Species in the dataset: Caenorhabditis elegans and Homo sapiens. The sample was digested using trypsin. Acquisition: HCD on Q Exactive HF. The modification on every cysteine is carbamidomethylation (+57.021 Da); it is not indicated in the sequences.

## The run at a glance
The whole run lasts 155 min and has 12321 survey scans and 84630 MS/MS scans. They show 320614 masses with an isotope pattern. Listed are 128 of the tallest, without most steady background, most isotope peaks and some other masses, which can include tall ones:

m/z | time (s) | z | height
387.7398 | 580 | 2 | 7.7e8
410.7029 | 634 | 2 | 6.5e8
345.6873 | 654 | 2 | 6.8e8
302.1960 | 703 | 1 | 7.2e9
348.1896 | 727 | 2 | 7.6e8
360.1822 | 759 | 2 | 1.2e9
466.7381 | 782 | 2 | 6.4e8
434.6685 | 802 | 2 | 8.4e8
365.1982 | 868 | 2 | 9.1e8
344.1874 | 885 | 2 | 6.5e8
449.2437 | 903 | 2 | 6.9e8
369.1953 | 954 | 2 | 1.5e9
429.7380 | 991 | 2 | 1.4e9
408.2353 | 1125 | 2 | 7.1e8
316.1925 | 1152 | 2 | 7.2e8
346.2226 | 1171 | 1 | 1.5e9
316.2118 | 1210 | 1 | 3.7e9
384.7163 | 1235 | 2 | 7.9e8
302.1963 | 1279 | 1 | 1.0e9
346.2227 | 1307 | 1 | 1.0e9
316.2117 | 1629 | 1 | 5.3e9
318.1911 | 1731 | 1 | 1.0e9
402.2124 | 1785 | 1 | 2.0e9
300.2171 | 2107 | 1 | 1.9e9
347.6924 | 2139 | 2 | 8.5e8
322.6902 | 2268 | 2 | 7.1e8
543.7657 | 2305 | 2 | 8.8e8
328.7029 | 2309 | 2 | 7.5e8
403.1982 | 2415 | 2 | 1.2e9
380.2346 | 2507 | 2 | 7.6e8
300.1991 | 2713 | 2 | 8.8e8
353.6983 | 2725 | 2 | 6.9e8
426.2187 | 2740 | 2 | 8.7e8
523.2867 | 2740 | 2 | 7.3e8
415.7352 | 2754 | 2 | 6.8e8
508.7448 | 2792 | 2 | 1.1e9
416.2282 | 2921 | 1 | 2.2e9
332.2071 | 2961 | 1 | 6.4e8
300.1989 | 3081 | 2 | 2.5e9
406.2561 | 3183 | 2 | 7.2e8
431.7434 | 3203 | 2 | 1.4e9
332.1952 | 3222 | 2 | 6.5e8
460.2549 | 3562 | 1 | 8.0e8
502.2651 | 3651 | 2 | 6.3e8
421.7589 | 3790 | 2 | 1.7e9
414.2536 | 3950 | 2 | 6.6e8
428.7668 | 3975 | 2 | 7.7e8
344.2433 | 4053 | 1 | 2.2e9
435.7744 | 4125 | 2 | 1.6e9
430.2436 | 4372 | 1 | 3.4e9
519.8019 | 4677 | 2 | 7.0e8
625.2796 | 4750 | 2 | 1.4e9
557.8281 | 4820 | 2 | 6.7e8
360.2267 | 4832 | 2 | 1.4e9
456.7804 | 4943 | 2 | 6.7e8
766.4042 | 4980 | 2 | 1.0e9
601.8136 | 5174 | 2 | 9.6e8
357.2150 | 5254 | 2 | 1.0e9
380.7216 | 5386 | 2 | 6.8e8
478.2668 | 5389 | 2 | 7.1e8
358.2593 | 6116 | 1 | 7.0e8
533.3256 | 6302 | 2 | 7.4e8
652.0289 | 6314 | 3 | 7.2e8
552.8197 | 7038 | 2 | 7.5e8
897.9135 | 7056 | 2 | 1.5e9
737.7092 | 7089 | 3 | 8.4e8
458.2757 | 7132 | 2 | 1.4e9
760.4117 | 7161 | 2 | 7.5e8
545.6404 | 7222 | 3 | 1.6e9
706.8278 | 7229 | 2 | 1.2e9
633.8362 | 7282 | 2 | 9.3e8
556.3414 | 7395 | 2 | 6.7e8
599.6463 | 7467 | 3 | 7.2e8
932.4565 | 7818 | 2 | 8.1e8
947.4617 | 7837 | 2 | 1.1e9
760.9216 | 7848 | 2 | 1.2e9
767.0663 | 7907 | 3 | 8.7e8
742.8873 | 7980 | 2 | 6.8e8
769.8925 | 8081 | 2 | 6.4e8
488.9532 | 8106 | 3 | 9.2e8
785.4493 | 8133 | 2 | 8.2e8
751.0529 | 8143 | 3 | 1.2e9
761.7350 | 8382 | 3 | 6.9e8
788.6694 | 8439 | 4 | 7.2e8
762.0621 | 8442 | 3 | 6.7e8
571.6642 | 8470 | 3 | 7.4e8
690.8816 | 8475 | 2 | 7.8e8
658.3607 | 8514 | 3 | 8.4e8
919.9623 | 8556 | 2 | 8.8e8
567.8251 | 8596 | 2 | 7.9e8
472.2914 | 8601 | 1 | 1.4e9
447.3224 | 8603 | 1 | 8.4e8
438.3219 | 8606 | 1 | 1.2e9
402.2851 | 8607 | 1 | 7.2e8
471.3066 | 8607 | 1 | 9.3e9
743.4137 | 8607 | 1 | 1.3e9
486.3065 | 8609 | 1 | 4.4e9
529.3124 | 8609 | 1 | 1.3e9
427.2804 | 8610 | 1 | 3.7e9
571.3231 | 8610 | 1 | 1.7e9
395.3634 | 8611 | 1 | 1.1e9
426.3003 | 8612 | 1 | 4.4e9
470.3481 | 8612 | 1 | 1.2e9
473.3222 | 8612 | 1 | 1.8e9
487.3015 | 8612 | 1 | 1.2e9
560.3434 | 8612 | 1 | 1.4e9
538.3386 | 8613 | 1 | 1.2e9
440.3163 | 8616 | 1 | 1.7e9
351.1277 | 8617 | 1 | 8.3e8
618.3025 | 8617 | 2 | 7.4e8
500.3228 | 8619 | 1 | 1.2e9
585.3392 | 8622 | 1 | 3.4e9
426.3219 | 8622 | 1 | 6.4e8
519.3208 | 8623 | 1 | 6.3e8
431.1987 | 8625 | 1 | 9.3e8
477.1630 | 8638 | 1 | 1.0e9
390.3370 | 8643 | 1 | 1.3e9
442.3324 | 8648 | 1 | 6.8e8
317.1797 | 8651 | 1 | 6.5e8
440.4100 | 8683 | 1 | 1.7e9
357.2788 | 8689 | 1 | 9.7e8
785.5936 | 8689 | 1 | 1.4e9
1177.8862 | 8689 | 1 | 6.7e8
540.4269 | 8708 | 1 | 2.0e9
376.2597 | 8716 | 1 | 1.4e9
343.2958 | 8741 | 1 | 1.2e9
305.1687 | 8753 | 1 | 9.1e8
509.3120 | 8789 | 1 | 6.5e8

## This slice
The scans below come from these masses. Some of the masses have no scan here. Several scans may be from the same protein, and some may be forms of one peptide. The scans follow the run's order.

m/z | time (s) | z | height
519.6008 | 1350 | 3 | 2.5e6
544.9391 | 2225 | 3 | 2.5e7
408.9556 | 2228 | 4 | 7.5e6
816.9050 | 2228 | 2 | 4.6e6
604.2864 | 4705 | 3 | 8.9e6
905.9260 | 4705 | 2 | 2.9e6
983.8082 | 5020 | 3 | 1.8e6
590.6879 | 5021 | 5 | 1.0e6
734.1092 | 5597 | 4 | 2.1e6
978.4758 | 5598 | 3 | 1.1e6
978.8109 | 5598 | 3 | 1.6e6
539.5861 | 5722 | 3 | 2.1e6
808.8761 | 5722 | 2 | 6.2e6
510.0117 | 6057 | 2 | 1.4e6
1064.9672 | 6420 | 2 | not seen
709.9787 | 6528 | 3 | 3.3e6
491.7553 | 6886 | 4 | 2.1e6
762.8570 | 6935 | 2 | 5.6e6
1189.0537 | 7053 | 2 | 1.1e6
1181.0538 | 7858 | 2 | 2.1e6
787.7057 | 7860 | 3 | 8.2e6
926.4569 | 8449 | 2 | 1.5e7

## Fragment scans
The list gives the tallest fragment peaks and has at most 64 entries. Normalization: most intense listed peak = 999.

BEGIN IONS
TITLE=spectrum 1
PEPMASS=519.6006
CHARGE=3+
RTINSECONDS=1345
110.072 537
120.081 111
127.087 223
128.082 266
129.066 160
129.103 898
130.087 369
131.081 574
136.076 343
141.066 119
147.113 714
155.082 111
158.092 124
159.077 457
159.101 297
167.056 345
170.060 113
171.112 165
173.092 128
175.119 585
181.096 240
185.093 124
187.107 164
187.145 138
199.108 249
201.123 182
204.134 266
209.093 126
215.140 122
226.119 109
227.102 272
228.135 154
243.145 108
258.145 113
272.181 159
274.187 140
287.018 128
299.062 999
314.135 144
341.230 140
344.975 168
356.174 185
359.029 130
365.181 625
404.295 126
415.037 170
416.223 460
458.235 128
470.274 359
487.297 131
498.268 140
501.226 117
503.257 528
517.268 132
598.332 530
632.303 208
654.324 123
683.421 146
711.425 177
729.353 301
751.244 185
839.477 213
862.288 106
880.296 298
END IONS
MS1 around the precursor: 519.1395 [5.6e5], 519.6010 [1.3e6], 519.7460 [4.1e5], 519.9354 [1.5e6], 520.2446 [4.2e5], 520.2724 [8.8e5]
Peak labels:
147.11,y1
204.13,y2
341.23,b3
470.27,b4
598.33,b5
839.48,b7
129.10,y1-18
130.09,y1-17
187.11,y2-17
654.32,y6-64
498.27,precursor-64^3
110.07,immonium H
Best hit: RAIEQIQHTM[Oxidation]EGK (confidence 99%)

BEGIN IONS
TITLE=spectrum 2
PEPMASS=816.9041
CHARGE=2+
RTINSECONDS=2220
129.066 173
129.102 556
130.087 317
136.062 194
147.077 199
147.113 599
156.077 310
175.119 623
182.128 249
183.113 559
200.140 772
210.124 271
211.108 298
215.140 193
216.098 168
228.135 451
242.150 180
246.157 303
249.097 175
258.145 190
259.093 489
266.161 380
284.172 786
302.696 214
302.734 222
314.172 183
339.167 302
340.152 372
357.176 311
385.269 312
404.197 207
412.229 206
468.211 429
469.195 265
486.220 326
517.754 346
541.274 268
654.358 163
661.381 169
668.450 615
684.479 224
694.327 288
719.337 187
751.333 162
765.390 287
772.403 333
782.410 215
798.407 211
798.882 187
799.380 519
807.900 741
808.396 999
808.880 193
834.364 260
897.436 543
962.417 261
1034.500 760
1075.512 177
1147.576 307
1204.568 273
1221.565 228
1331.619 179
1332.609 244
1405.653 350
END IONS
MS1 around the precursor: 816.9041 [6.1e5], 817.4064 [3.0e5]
Peak labels:
147.11,y1
284.17,y2
412.23,y3
541.27,y4
654.36,y5
782.41,y6
897.44,y7
1034.50,y8
517.75,y8^2
1147.58,y9
1405.65,y11
228.14,b2
357.18,b3
486.22,b4
1221.57,b10
129.10,y1-18
130.09,y1-17
266.16,y2-18
765.39,y6-17
694.33,y11-18^2
210.12,b2-18
211.11,b2-17
339.17,b3-18
340.15,b3-17
468.21,b4-18
469.20,b4-17
719.34,b6-17
834.36,b7-17
962.42,b8-17
1075.51,b9-17
1331.62,b11-18
1332.61,b11-17
200.14,a2
807.90,precursor-18^2
808.40,precursor-17^2
242.15,internal QI
259.09,internal EE
Best hit: QVEELHDQIEQHK (confidence 99%)

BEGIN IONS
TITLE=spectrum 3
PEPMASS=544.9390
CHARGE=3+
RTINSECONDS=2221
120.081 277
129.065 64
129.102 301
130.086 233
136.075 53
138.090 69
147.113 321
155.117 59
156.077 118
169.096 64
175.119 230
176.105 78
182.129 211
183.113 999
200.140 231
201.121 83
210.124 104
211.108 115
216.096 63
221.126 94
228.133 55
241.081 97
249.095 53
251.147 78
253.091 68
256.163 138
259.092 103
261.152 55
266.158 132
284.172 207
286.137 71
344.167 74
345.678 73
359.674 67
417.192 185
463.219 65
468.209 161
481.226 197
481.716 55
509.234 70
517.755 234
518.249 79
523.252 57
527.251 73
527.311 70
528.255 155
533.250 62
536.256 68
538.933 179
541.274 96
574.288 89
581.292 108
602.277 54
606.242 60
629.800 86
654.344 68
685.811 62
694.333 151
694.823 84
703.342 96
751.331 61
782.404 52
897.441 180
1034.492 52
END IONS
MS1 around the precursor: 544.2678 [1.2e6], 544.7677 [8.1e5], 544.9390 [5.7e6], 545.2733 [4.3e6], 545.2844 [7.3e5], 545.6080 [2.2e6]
Same neutral mass as scan 2, in a different charge state and at about the same time. Shared peaks include scan 2's y1, y2, y4, y5, y6, y7, y8 and y8^2.
Peak labels:
147.11,y1
284.17,y2
541.27,y4
654.34,y5
782.40,y6
897.44,y7
1034.49,y8
517.76,y8^2
574.29,y9^2
703.34,y11^2
228.13,b2
129.10,y1-18
130.09,y1-17
523.25,y4-18
509.23,y8-17^2
629.80,y10-18^2
694.33,y11-18^2
694.82,y11-17^2
210.12,b2-18
211.11,b2-17
468.21,b4-18
581.29,b5-18
359.67,b6-18^2
417.19,b7-18^2
481.23,b8-18^2
481.72,b8-17^2
602.28,b10-18^2
200.14,a2
538.93,precursor-18^3
241.08,internal EE-18
251.15,internal LH
253.09,internal HD
259.09,internal EE
Best hit: QVEELHDQIEQHK (confidence 99%)

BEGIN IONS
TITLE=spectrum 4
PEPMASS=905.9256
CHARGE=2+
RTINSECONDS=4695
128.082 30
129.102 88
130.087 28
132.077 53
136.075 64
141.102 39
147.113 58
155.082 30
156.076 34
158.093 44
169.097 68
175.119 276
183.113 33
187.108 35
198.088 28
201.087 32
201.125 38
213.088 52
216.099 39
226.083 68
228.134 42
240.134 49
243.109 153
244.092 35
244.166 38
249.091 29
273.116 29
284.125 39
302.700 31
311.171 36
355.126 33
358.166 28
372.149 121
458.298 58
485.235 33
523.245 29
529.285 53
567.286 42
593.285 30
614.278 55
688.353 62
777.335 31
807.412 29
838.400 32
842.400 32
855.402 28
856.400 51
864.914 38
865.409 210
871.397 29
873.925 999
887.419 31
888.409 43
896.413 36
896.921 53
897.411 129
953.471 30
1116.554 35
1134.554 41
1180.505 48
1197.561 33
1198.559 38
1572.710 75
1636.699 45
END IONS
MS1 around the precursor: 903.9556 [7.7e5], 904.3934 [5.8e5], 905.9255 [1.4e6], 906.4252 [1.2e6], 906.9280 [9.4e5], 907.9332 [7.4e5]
Peak labels:
175.12,y1
593.29,y4
1197.56,y9
243.11,b2
372.15,b3
485.24,b4
614.28,b5
777.34,b6
1636.70,b13
158.09,y1-17
273.12,y2-17
529.29,y4-64
226.08,b2-17
355.13,b3-17
873.93,precursor-64^2
896.92,precursor-18^2
897.41,precursor-17^2
136.08,immonium Y
1198.56,y9 13C
Best hit: NQELEYIVNDM[Oxidation]RDR (confidence 99%)

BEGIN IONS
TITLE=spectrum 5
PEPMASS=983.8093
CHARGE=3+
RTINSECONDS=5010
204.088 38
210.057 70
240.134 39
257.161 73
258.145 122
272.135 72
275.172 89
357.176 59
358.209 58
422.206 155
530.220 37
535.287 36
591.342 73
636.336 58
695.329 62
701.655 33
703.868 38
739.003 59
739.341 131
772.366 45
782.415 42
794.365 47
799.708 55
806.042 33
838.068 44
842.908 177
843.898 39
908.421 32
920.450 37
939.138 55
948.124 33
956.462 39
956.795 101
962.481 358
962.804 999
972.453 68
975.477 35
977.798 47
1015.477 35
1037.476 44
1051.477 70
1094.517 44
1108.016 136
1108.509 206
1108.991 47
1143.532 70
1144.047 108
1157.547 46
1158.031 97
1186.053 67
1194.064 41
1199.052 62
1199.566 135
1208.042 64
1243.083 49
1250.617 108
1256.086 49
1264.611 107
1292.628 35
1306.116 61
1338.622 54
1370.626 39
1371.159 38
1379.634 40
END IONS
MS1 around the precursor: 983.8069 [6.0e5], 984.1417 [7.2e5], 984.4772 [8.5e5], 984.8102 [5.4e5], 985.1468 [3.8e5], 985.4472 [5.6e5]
Peak labels:
275.17,y2
422.21,y3
535.29,y4
636.34,y5
772.37,y13^2
272.14,b2
530.22,b4
908.42,b7
1250.62,b10
703.87,b11^2
842.91,b13^2
1015.48,b16^2
1108.02,b18^2
1157.55,b19^2
1208.04,b20^2
1264.61,b21^2
257.16,y2-18
258.15,y2-17
358.21,y3-64
1199.05,b20-18^2
1199.57,b20-17^2
1256.09,b21-17^2
977.80,precursor-18^3
1108.51,b18^2 13C
Best hit: RDEELQHQLTRYDEESANVTLM[Oxidation]QK (confidence 99%)

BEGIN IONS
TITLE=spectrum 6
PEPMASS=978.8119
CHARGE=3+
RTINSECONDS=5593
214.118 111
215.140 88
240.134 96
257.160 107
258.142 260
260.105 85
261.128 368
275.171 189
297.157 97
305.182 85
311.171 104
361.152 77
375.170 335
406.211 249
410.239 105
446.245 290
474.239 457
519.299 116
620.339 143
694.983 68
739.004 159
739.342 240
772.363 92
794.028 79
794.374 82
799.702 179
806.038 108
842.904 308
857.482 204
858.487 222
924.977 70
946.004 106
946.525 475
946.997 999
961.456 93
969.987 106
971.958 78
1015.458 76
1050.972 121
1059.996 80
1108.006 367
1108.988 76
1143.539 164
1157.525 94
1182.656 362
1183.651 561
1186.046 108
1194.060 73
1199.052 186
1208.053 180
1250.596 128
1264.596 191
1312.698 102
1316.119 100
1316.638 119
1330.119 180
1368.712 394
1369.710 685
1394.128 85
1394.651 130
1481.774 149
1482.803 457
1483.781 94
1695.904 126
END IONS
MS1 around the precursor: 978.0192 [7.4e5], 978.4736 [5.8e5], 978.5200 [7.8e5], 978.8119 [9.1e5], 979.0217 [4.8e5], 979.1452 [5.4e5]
Peak labels:
275.17,y2
406.21,y3
519.30,y4
620.34,y5
1250.60,b10
842.90,b13^2
971.96,b15^2
1015.46,b16^2
1050.97,b17^2
1108.01,b18^2
1157.53,b19^2
1208.05,b20^2
1264.60,b21^2
1330.12,b22^2
1394.13,b23^2
257.16,y2-18
258.14,y2-17
1194.06,y20-17^2
1199.05,b20-18^2
474.24,internal TLMQ
Best hit: RDEELQHQLTRYDEESANVTLMQK selected as M+1 (confidence 90%)

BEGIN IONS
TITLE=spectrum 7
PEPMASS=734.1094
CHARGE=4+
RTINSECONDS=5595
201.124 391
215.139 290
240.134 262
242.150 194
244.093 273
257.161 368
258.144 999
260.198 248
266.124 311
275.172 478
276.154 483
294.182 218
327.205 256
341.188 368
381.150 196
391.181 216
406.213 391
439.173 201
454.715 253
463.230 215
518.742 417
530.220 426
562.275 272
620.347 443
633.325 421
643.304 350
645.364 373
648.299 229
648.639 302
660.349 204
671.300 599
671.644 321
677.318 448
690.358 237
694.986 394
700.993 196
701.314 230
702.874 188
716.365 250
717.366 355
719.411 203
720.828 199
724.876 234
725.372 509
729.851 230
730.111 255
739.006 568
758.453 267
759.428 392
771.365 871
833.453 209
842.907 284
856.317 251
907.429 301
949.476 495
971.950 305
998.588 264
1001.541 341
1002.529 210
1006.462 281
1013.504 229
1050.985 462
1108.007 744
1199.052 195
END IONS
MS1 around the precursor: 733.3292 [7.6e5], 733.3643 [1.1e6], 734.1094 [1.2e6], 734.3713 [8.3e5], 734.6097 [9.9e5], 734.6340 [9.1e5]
Against scan 5, this peptide measures about 16.00 Da lighter. Recurring here: scan 5's b4, b13^2, b18^2 and y2. Moved by the same mass: that scan's y3 to 406.21, y5 to 620.35.
Peak labels:
275.17,y2
406.21,y3
620.35,y5
719.41,y6
833.45,y7
949.48,y16^2
633.33,y16^3
1013.50,y17^2
530.22,b4
643.30,b5
771.37,b6
454.72,b7^2
518.74,b8^2
842.91,b13^2
562.28,b13^3
907.43,b14^2
971.95,b15^2
648.30,b15^3
677.32,b16^3
1050.99,b17^2
700.99,b17^3
1108.01,b18^2
739.01,b18^3
257.16,y2-18
258.14,y2-17
1006.46,b16-18^2
1199.05,b20-18^2
729.85,precursor-17^4
201.12,internal VT
215.14,internal LT
242.15,internal LQ
266.12,internal QH
648.64,b15^3 13C
Best hit: RDEELQHQLTRYDEESANVTLMQK (confidence 99%)

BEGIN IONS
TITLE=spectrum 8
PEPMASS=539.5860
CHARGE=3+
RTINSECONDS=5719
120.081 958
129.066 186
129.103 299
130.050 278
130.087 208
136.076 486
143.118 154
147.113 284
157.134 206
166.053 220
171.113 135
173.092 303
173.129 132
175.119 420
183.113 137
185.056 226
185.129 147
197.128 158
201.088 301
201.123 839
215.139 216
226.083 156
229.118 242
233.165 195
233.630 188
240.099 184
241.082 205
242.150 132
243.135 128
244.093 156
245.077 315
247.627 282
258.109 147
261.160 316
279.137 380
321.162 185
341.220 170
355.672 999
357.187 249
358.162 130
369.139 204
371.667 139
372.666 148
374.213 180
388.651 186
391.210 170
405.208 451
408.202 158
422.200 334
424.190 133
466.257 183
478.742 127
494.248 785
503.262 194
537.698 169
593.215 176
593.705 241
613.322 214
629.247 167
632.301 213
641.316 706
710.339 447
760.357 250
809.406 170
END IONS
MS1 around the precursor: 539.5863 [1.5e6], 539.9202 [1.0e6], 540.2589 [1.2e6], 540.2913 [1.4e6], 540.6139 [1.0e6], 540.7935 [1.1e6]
Peak labels:
175.12,y1
374.21,y3
503.26,y4
632.30,y5
760.36,y6
229.12,b2
358.16,b3
357.19,y3-17
710.34,b6-18
201.12,a2
Best hit: DLEEQLEQEEQAR (confidence 99%)

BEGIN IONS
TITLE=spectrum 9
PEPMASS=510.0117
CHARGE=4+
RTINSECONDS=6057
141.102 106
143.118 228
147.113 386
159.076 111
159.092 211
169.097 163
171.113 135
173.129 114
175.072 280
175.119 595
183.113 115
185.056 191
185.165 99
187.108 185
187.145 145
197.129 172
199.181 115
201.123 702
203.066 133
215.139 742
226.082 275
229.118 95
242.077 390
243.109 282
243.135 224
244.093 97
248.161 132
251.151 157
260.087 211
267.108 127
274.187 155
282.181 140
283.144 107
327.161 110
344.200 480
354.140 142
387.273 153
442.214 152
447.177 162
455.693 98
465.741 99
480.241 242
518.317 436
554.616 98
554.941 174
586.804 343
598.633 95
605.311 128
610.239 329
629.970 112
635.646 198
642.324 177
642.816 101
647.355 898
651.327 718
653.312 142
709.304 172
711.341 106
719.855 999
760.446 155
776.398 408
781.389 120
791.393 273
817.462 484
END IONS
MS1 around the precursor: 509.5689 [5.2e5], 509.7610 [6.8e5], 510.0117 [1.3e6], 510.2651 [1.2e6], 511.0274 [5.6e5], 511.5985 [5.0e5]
Peak labels:
175.12,y1
344.20,y5^2
465.74,y7^2
586.80,y9^2
651.33,y10^2
719.86,y11^2
480.24,y11^3
776.40,y12^2
598.63,y14^3
243.14,b2
642.32,y10-18^2
642.82,y10-17^2
711.34,y11-17^2
215.14,a2
Best hit: LENQLHELEQDLNRER selected as M+1 (confidence 99%)

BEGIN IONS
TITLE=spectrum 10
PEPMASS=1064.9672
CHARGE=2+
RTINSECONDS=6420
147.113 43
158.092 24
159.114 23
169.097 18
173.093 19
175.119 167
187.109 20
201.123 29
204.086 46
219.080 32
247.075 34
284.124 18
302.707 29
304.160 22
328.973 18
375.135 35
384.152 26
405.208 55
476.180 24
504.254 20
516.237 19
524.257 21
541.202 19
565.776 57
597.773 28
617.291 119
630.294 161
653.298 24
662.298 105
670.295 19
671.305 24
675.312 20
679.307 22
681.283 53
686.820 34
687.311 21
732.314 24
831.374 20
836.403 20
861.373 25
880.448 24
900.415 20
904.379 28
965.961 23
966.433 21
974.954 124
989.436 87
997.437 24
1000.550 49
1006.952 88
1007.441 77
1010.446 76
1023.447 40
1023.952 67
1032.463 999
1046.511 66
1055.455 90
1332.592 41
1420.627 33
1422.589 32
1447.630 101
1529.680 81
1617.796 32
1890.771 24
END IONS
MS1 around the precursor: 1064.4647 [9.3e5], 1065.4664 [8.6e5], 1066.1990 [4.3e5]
Peak labels:
175.12,y1
304.16,y2
405.21,y3
681.28,y5
597.77,y9^2
662.30,y10^2
1006.95,y16^2
247.08,b2
375.14,b3
476.18,b4
1332.59,b11
1447.63,b12
158.09,y1-17
516.24,y4-18
617.29,y5-64
732.31,y6-64
565.78,y9-64^2
630.29,y10-64^2
653.30,y10-18^2
974.95,y16-64^2
904.38,b15-17^2
219.08,a2
1032.46,precursor-64^2
1055.46,precursor-18^2
Best hit: DMQTTIDELREDM[Oxidation]ETER selected as M+1 (confidence 99%)

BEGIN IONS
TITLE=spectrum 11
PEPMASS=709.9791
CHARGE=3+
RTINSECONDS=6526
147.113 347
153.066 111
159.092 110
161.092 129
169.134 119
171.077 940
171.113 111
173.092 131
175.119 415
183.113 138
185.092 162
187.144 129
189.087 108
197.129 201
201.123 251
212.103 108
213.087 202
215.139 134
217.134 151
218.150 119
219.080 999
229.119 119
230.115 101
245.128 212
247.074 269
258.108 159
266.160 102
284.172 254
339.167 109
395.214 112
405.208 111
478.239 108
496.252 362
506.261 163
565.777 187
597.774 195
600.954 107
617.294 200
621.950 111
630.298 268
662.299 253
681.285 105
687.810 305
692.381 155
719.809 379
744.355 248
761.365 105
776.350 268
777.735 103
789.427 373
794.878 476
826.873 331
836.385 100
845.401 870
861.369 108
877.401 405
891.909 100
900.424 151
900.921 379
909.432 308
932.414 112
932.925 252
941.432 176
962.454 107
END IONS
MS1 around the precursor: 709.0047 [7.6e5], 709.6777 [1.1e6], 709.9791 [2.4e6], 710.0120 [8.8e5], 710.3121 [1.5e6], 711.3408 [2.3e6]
Peak labels:
175.12,y1
405.21,y3
681.29,y5
597.77,y9^2
662.30,y10^2
719.81,y11^2
776.35,y12^2
826.87,y13^2
877.40,y14^2
941.43,y15^2
247.07,b2
565.78,y9-64^2
630.30,y10-64^2
687.81,y11-64^2
744.36,y12-64^2
794.88,y13-64^2
845.40,y14-64^2
909.43,y15-64^2
932.41,y15-18^2
932.93,y15-17^2
219.08,a2
Best hit: DMQTTIDELREDM[Oxidation]ETER (confidence 99%)

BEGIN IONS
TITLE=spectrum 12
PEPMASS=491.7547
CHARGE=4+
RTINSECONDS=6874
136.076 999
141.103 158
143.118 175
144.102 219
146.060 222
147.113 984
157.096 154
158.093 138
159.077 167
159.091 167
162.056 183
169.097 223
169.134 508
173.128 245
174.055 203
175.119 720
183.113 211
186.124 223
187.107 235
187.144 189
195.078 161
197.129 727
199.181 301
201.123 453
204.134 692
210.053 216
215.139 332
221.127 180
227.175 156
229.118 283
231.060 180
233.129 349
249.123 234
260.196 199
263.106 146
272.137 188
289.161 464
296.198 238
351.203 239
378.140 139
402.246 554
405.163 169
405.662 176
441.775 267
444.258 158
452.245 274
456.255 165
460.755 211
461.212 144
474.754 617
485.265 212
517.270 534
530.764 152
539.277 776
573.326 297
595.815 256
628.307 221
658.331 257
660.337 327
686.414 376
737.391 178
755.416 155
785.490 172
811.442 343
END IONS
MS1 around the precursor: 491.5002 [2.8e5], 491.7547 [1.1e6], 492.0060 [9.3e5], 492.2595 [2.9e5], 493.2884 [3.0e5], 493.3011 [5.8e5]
Peak labels:
175.12,y1
289.16,y2
402.25,y3
517.27,y4
456.26,b4
811.44,b7
474.75,b8^2
539.28,b9^2
595.82,b10^2
660.34,b11^2
158.09,y1-17
272.14,y2-17
628.31,y5-17
530.76,b9-17^2
Best hit: GRLENQLHELEQDLNR (confidence 99%)

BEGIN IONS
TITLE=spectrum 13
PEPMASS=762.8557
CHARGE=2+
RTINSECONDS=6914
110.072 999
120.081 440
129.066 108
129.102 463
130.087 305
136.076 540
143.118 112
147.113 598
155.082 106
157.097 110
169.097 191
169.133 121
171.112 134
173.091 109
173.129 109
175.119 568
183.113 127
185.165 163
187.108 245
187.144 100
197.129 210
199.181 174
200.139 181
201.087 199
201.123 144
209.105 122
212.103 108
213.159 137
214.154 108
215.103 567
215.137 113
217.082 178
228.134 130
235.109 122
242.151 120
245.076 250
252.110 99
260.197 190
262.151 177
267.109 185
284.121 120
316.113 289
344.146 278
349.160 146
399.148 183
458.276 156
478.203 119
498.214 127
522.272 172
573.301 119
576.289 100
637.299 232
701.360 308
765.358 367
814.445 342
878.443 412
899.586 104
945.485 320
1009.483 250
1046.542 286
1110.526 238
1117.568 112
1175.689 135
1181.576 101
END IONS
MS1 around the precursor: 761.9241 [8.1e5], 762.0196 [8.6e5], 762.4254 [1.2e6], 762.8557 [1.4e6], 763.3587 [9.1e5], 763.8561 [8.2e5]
Peak labels:
175.12,y1
262.15,y2
522.27,y4
637.30,y5
765.36,y6
878.44,y7
1009.48,y8
1110.53,y9
1181.58,y10
215.10,b2
344.15,b3
458.28,y4-64
573.30,y5-64
701.36,y6-64
814.45,y7-64
945.49,y8-64
1117.57,y10-64
187.11,a2
316.11,internal DEA
Best hit: VDEATMLQDLM[Oxidation]SR (confidence 99%)

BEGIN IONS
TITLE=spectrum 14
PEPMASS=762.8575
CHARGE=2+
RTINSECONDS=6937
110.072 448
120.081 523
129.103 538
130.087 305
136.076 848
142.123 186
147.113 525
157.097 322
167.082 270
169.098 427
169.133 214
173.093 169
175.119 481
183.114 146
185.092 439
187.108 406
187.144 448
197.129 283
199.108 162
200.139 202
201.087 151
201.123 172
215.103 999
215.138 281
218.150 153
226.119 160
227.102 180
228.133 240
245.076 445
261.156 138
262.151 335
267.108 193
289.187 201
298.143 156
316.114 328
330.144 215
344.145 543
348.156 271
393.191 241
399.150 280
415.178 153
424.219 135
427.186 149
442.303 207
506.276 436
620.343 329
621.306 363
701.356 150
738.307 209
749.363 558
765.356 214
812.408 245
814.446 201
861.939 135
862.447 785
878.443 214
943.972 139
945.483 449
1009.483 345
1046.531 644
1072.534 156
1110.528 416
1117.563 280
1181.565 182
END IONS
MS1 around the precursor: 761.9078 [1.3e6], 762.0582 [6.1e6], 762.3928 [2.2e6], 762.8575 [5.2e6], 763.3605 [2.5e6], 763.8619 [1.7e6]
Same precursor as scan 13 and at about the same time. A modification may sit on another residue here, which would move the fragments between the two sites. Shared peaks include scan 13's b2, b3, y1, y2, y8, y9 and y10.
Peak labels:
175.12,y1
262.15,y2
393.19,y3
506.28,y4
621.31,y5
749.36,y6
862.45,y7
1009.48,y8
1110.53,y9
1181.57,y10
215.10,b2
344.15,b3
415.18,b4
945.48,y8-64
1046.53,y9-64
1117.56,y10-64
187.11,a2
316.11,internal DEA
Best hit: VDEATM[Oxidation]LQDLMSR (confidence 99%)

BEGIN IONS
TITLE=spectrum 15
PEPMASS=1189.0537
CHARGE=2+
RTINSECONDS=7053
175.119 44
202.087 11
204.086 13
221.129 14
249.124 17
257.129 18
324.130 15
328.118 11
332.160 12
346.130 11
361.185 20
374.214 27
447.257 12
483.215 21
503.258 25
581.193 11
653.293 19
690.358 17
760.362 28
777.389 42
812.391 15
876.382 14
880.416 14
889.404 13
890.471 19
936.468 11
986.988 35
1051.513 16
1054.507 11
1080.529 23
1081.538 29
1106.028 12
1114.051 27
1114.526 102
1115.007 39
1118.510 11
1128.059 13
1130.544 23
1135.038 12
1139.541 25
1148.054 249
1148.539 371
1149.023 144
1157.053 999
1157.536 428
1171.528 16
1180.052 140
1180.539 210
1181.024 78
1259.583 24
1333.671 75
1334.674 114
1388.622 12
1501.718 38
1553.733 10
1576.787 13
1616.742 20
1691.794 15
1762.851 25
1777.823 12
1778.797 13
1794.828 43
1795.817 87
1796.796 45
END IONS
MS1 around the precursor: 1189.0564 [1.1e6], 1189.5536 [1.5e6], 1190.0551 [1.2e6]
Compared with scan 8, the neutral mass is about 760.36 Da heavier. Shared peaks include scan 8's y1, y3, y4 and y6. Shifted by that mass: that scan's b3 to 1118.51 (b9 here).
Peak labels:
175.12,y1
374.21,y3
503.26,y4
760.36,y6
889.40,y7
1130.54,y9
1259.58,y10
1388.62,y11
1501.72,y12
1616.74,y13
936.47,y15^2
986.99,y16^2
1051.51,y17^2
876.38,b7
1118.51,b9
812.39,b7-64
1157.05,precursor-64^2
1180.05,precursor-18^2
1180.54,precursor-17^2
Best hit: QM[Oxidation]ETVRDLEEQLEQEEQAR (confidence 99%)

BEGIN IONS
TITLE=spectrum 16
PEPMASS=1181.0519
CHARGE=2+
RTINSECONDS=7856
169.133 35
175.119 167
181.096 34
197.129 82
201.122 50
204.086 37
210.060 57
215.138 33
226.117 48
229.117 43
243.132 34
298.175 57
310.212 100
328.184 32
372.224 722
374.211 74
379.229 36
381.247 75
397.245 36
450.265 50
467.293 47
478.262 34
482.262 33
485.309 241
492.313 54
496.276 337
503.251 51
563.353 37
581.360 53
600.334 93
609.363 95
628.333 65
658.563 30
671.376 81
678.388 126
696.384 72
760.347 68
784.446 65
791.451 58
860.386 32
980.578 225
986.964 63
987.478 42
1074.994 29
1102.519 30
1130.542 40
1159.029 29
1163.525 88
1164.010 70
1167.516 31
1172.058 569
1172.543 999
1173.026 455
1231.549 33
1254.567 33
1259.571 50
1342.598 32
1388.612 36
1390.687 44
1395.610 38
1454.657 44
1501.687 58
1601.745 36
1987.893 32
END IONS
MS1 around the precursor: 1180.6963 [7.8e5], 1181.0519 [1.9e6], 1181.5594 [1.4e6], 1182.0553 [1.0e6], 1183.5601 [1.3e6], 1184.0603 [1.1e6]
Relative to scan 15, the neutral mass is about 16.00 Da lighter. Shared peaks include that scan's y1, y3, y4, y6, y9, y10, y11 and y12. Shifted by that mass: scan 15's b7 to 860.39, b9 to 1102.52.
Peak labels:
175.12,y1
374.21,y3
503.25,y4
760.35,y6
1130.54,y9
1259.57,y10
1388.61,y11
1501.69,y12
986.96,y16^2
860.39,b7
1102.52,b9
1231.55,b10
1601.75,b13
1987.89,b16
1342.60,b11-17
1454.66,b12-18
1172.06,precursor-18^2
1172.54,precursor-17^2
Best hit: QMETVRDLEEQLEQEEQAR (confidence 99%)

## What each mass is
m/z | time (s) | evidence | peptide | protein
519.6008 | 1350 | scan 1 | RAIEQIQHTM[Oxidation]EGK | nmy-1
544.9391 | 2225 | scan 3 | QVEELHDQIEQHK | nmy-1
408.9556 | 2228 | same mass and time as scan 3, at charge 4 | QVEELHDQIEQHK | nmy-1
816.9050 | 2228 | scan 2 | QVEELHDQIEQHK | nmy-1
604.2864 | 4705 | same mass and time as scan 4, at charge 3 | NQELEYIVNDM[Oxidation]RDR | nmy-1
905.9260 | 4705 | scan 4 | NQELEYIVNDM[Oxidation]RDR | nmy-1
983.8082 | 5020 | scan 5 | RDEELQHQLTRYDEESANVTLM[Oxidation]QK | nmy-1
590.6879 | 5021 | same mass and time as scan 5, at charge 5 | RDEELQHQLTRYDEESANVTLM[Oxidation]QK | nmy-1
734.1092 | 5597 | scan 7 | RDEELQHQLTRYDEESANVTLMQK | nmy-1
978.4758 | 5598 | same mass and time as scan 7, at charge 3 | RDEELQHQLTRYDEESANVTLMQK | nmy-1
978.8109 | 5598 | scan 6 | RDEELQHQLTRYDEESANVTLMQK selected as M+1 | nmy-1
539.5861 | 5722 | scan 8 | DLEEQLEQEEQAR | nmy-1
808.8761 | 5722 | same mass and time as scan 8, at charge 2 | DLEEQLEQEEQAR | nmy-1
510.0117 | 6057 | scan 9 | LENQLHELEQDLNRER selected as M+1 | nmy-1
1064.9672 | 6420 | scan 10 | DMQTTIDELREDM[Oxidation]ETER selected as M+1 | nmy-1
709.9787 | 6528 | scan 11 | DMQTTIDELREDM[Oxidation]ETER | nmy-1
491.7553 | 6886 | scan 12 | GRLENQLHELEQDLNR | nmy-1
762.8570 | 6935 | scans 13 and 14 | VDEATM[Oxidation]LQDLMSR | nmy-1
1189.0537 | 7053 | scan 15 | QM[Oxidation]ETVRDLEEQLEQEEQAR | nmy-1
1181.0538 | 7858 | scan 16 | QMETVRDLEEQLEQEEQAR | nmy-1
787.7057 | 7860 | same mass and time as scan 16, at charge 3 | QMETVRDLEEQLEQEEQAR | nmy-1
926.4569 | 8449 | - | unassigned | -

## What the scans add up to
- Scans 1, 2, 3, 4, 5, 6, 7, 8, 9, 10, 11, 12, 13, 14, 15 and 16: 10 peptides of Myosin-11 (nmy-1, Q20641). These scans cover residues 916-929, 947-965, 1029-1046, 1087-1110, 1114-1130, 1158-1170, 1180-1192 and 1203-1215 of its 1963 residues.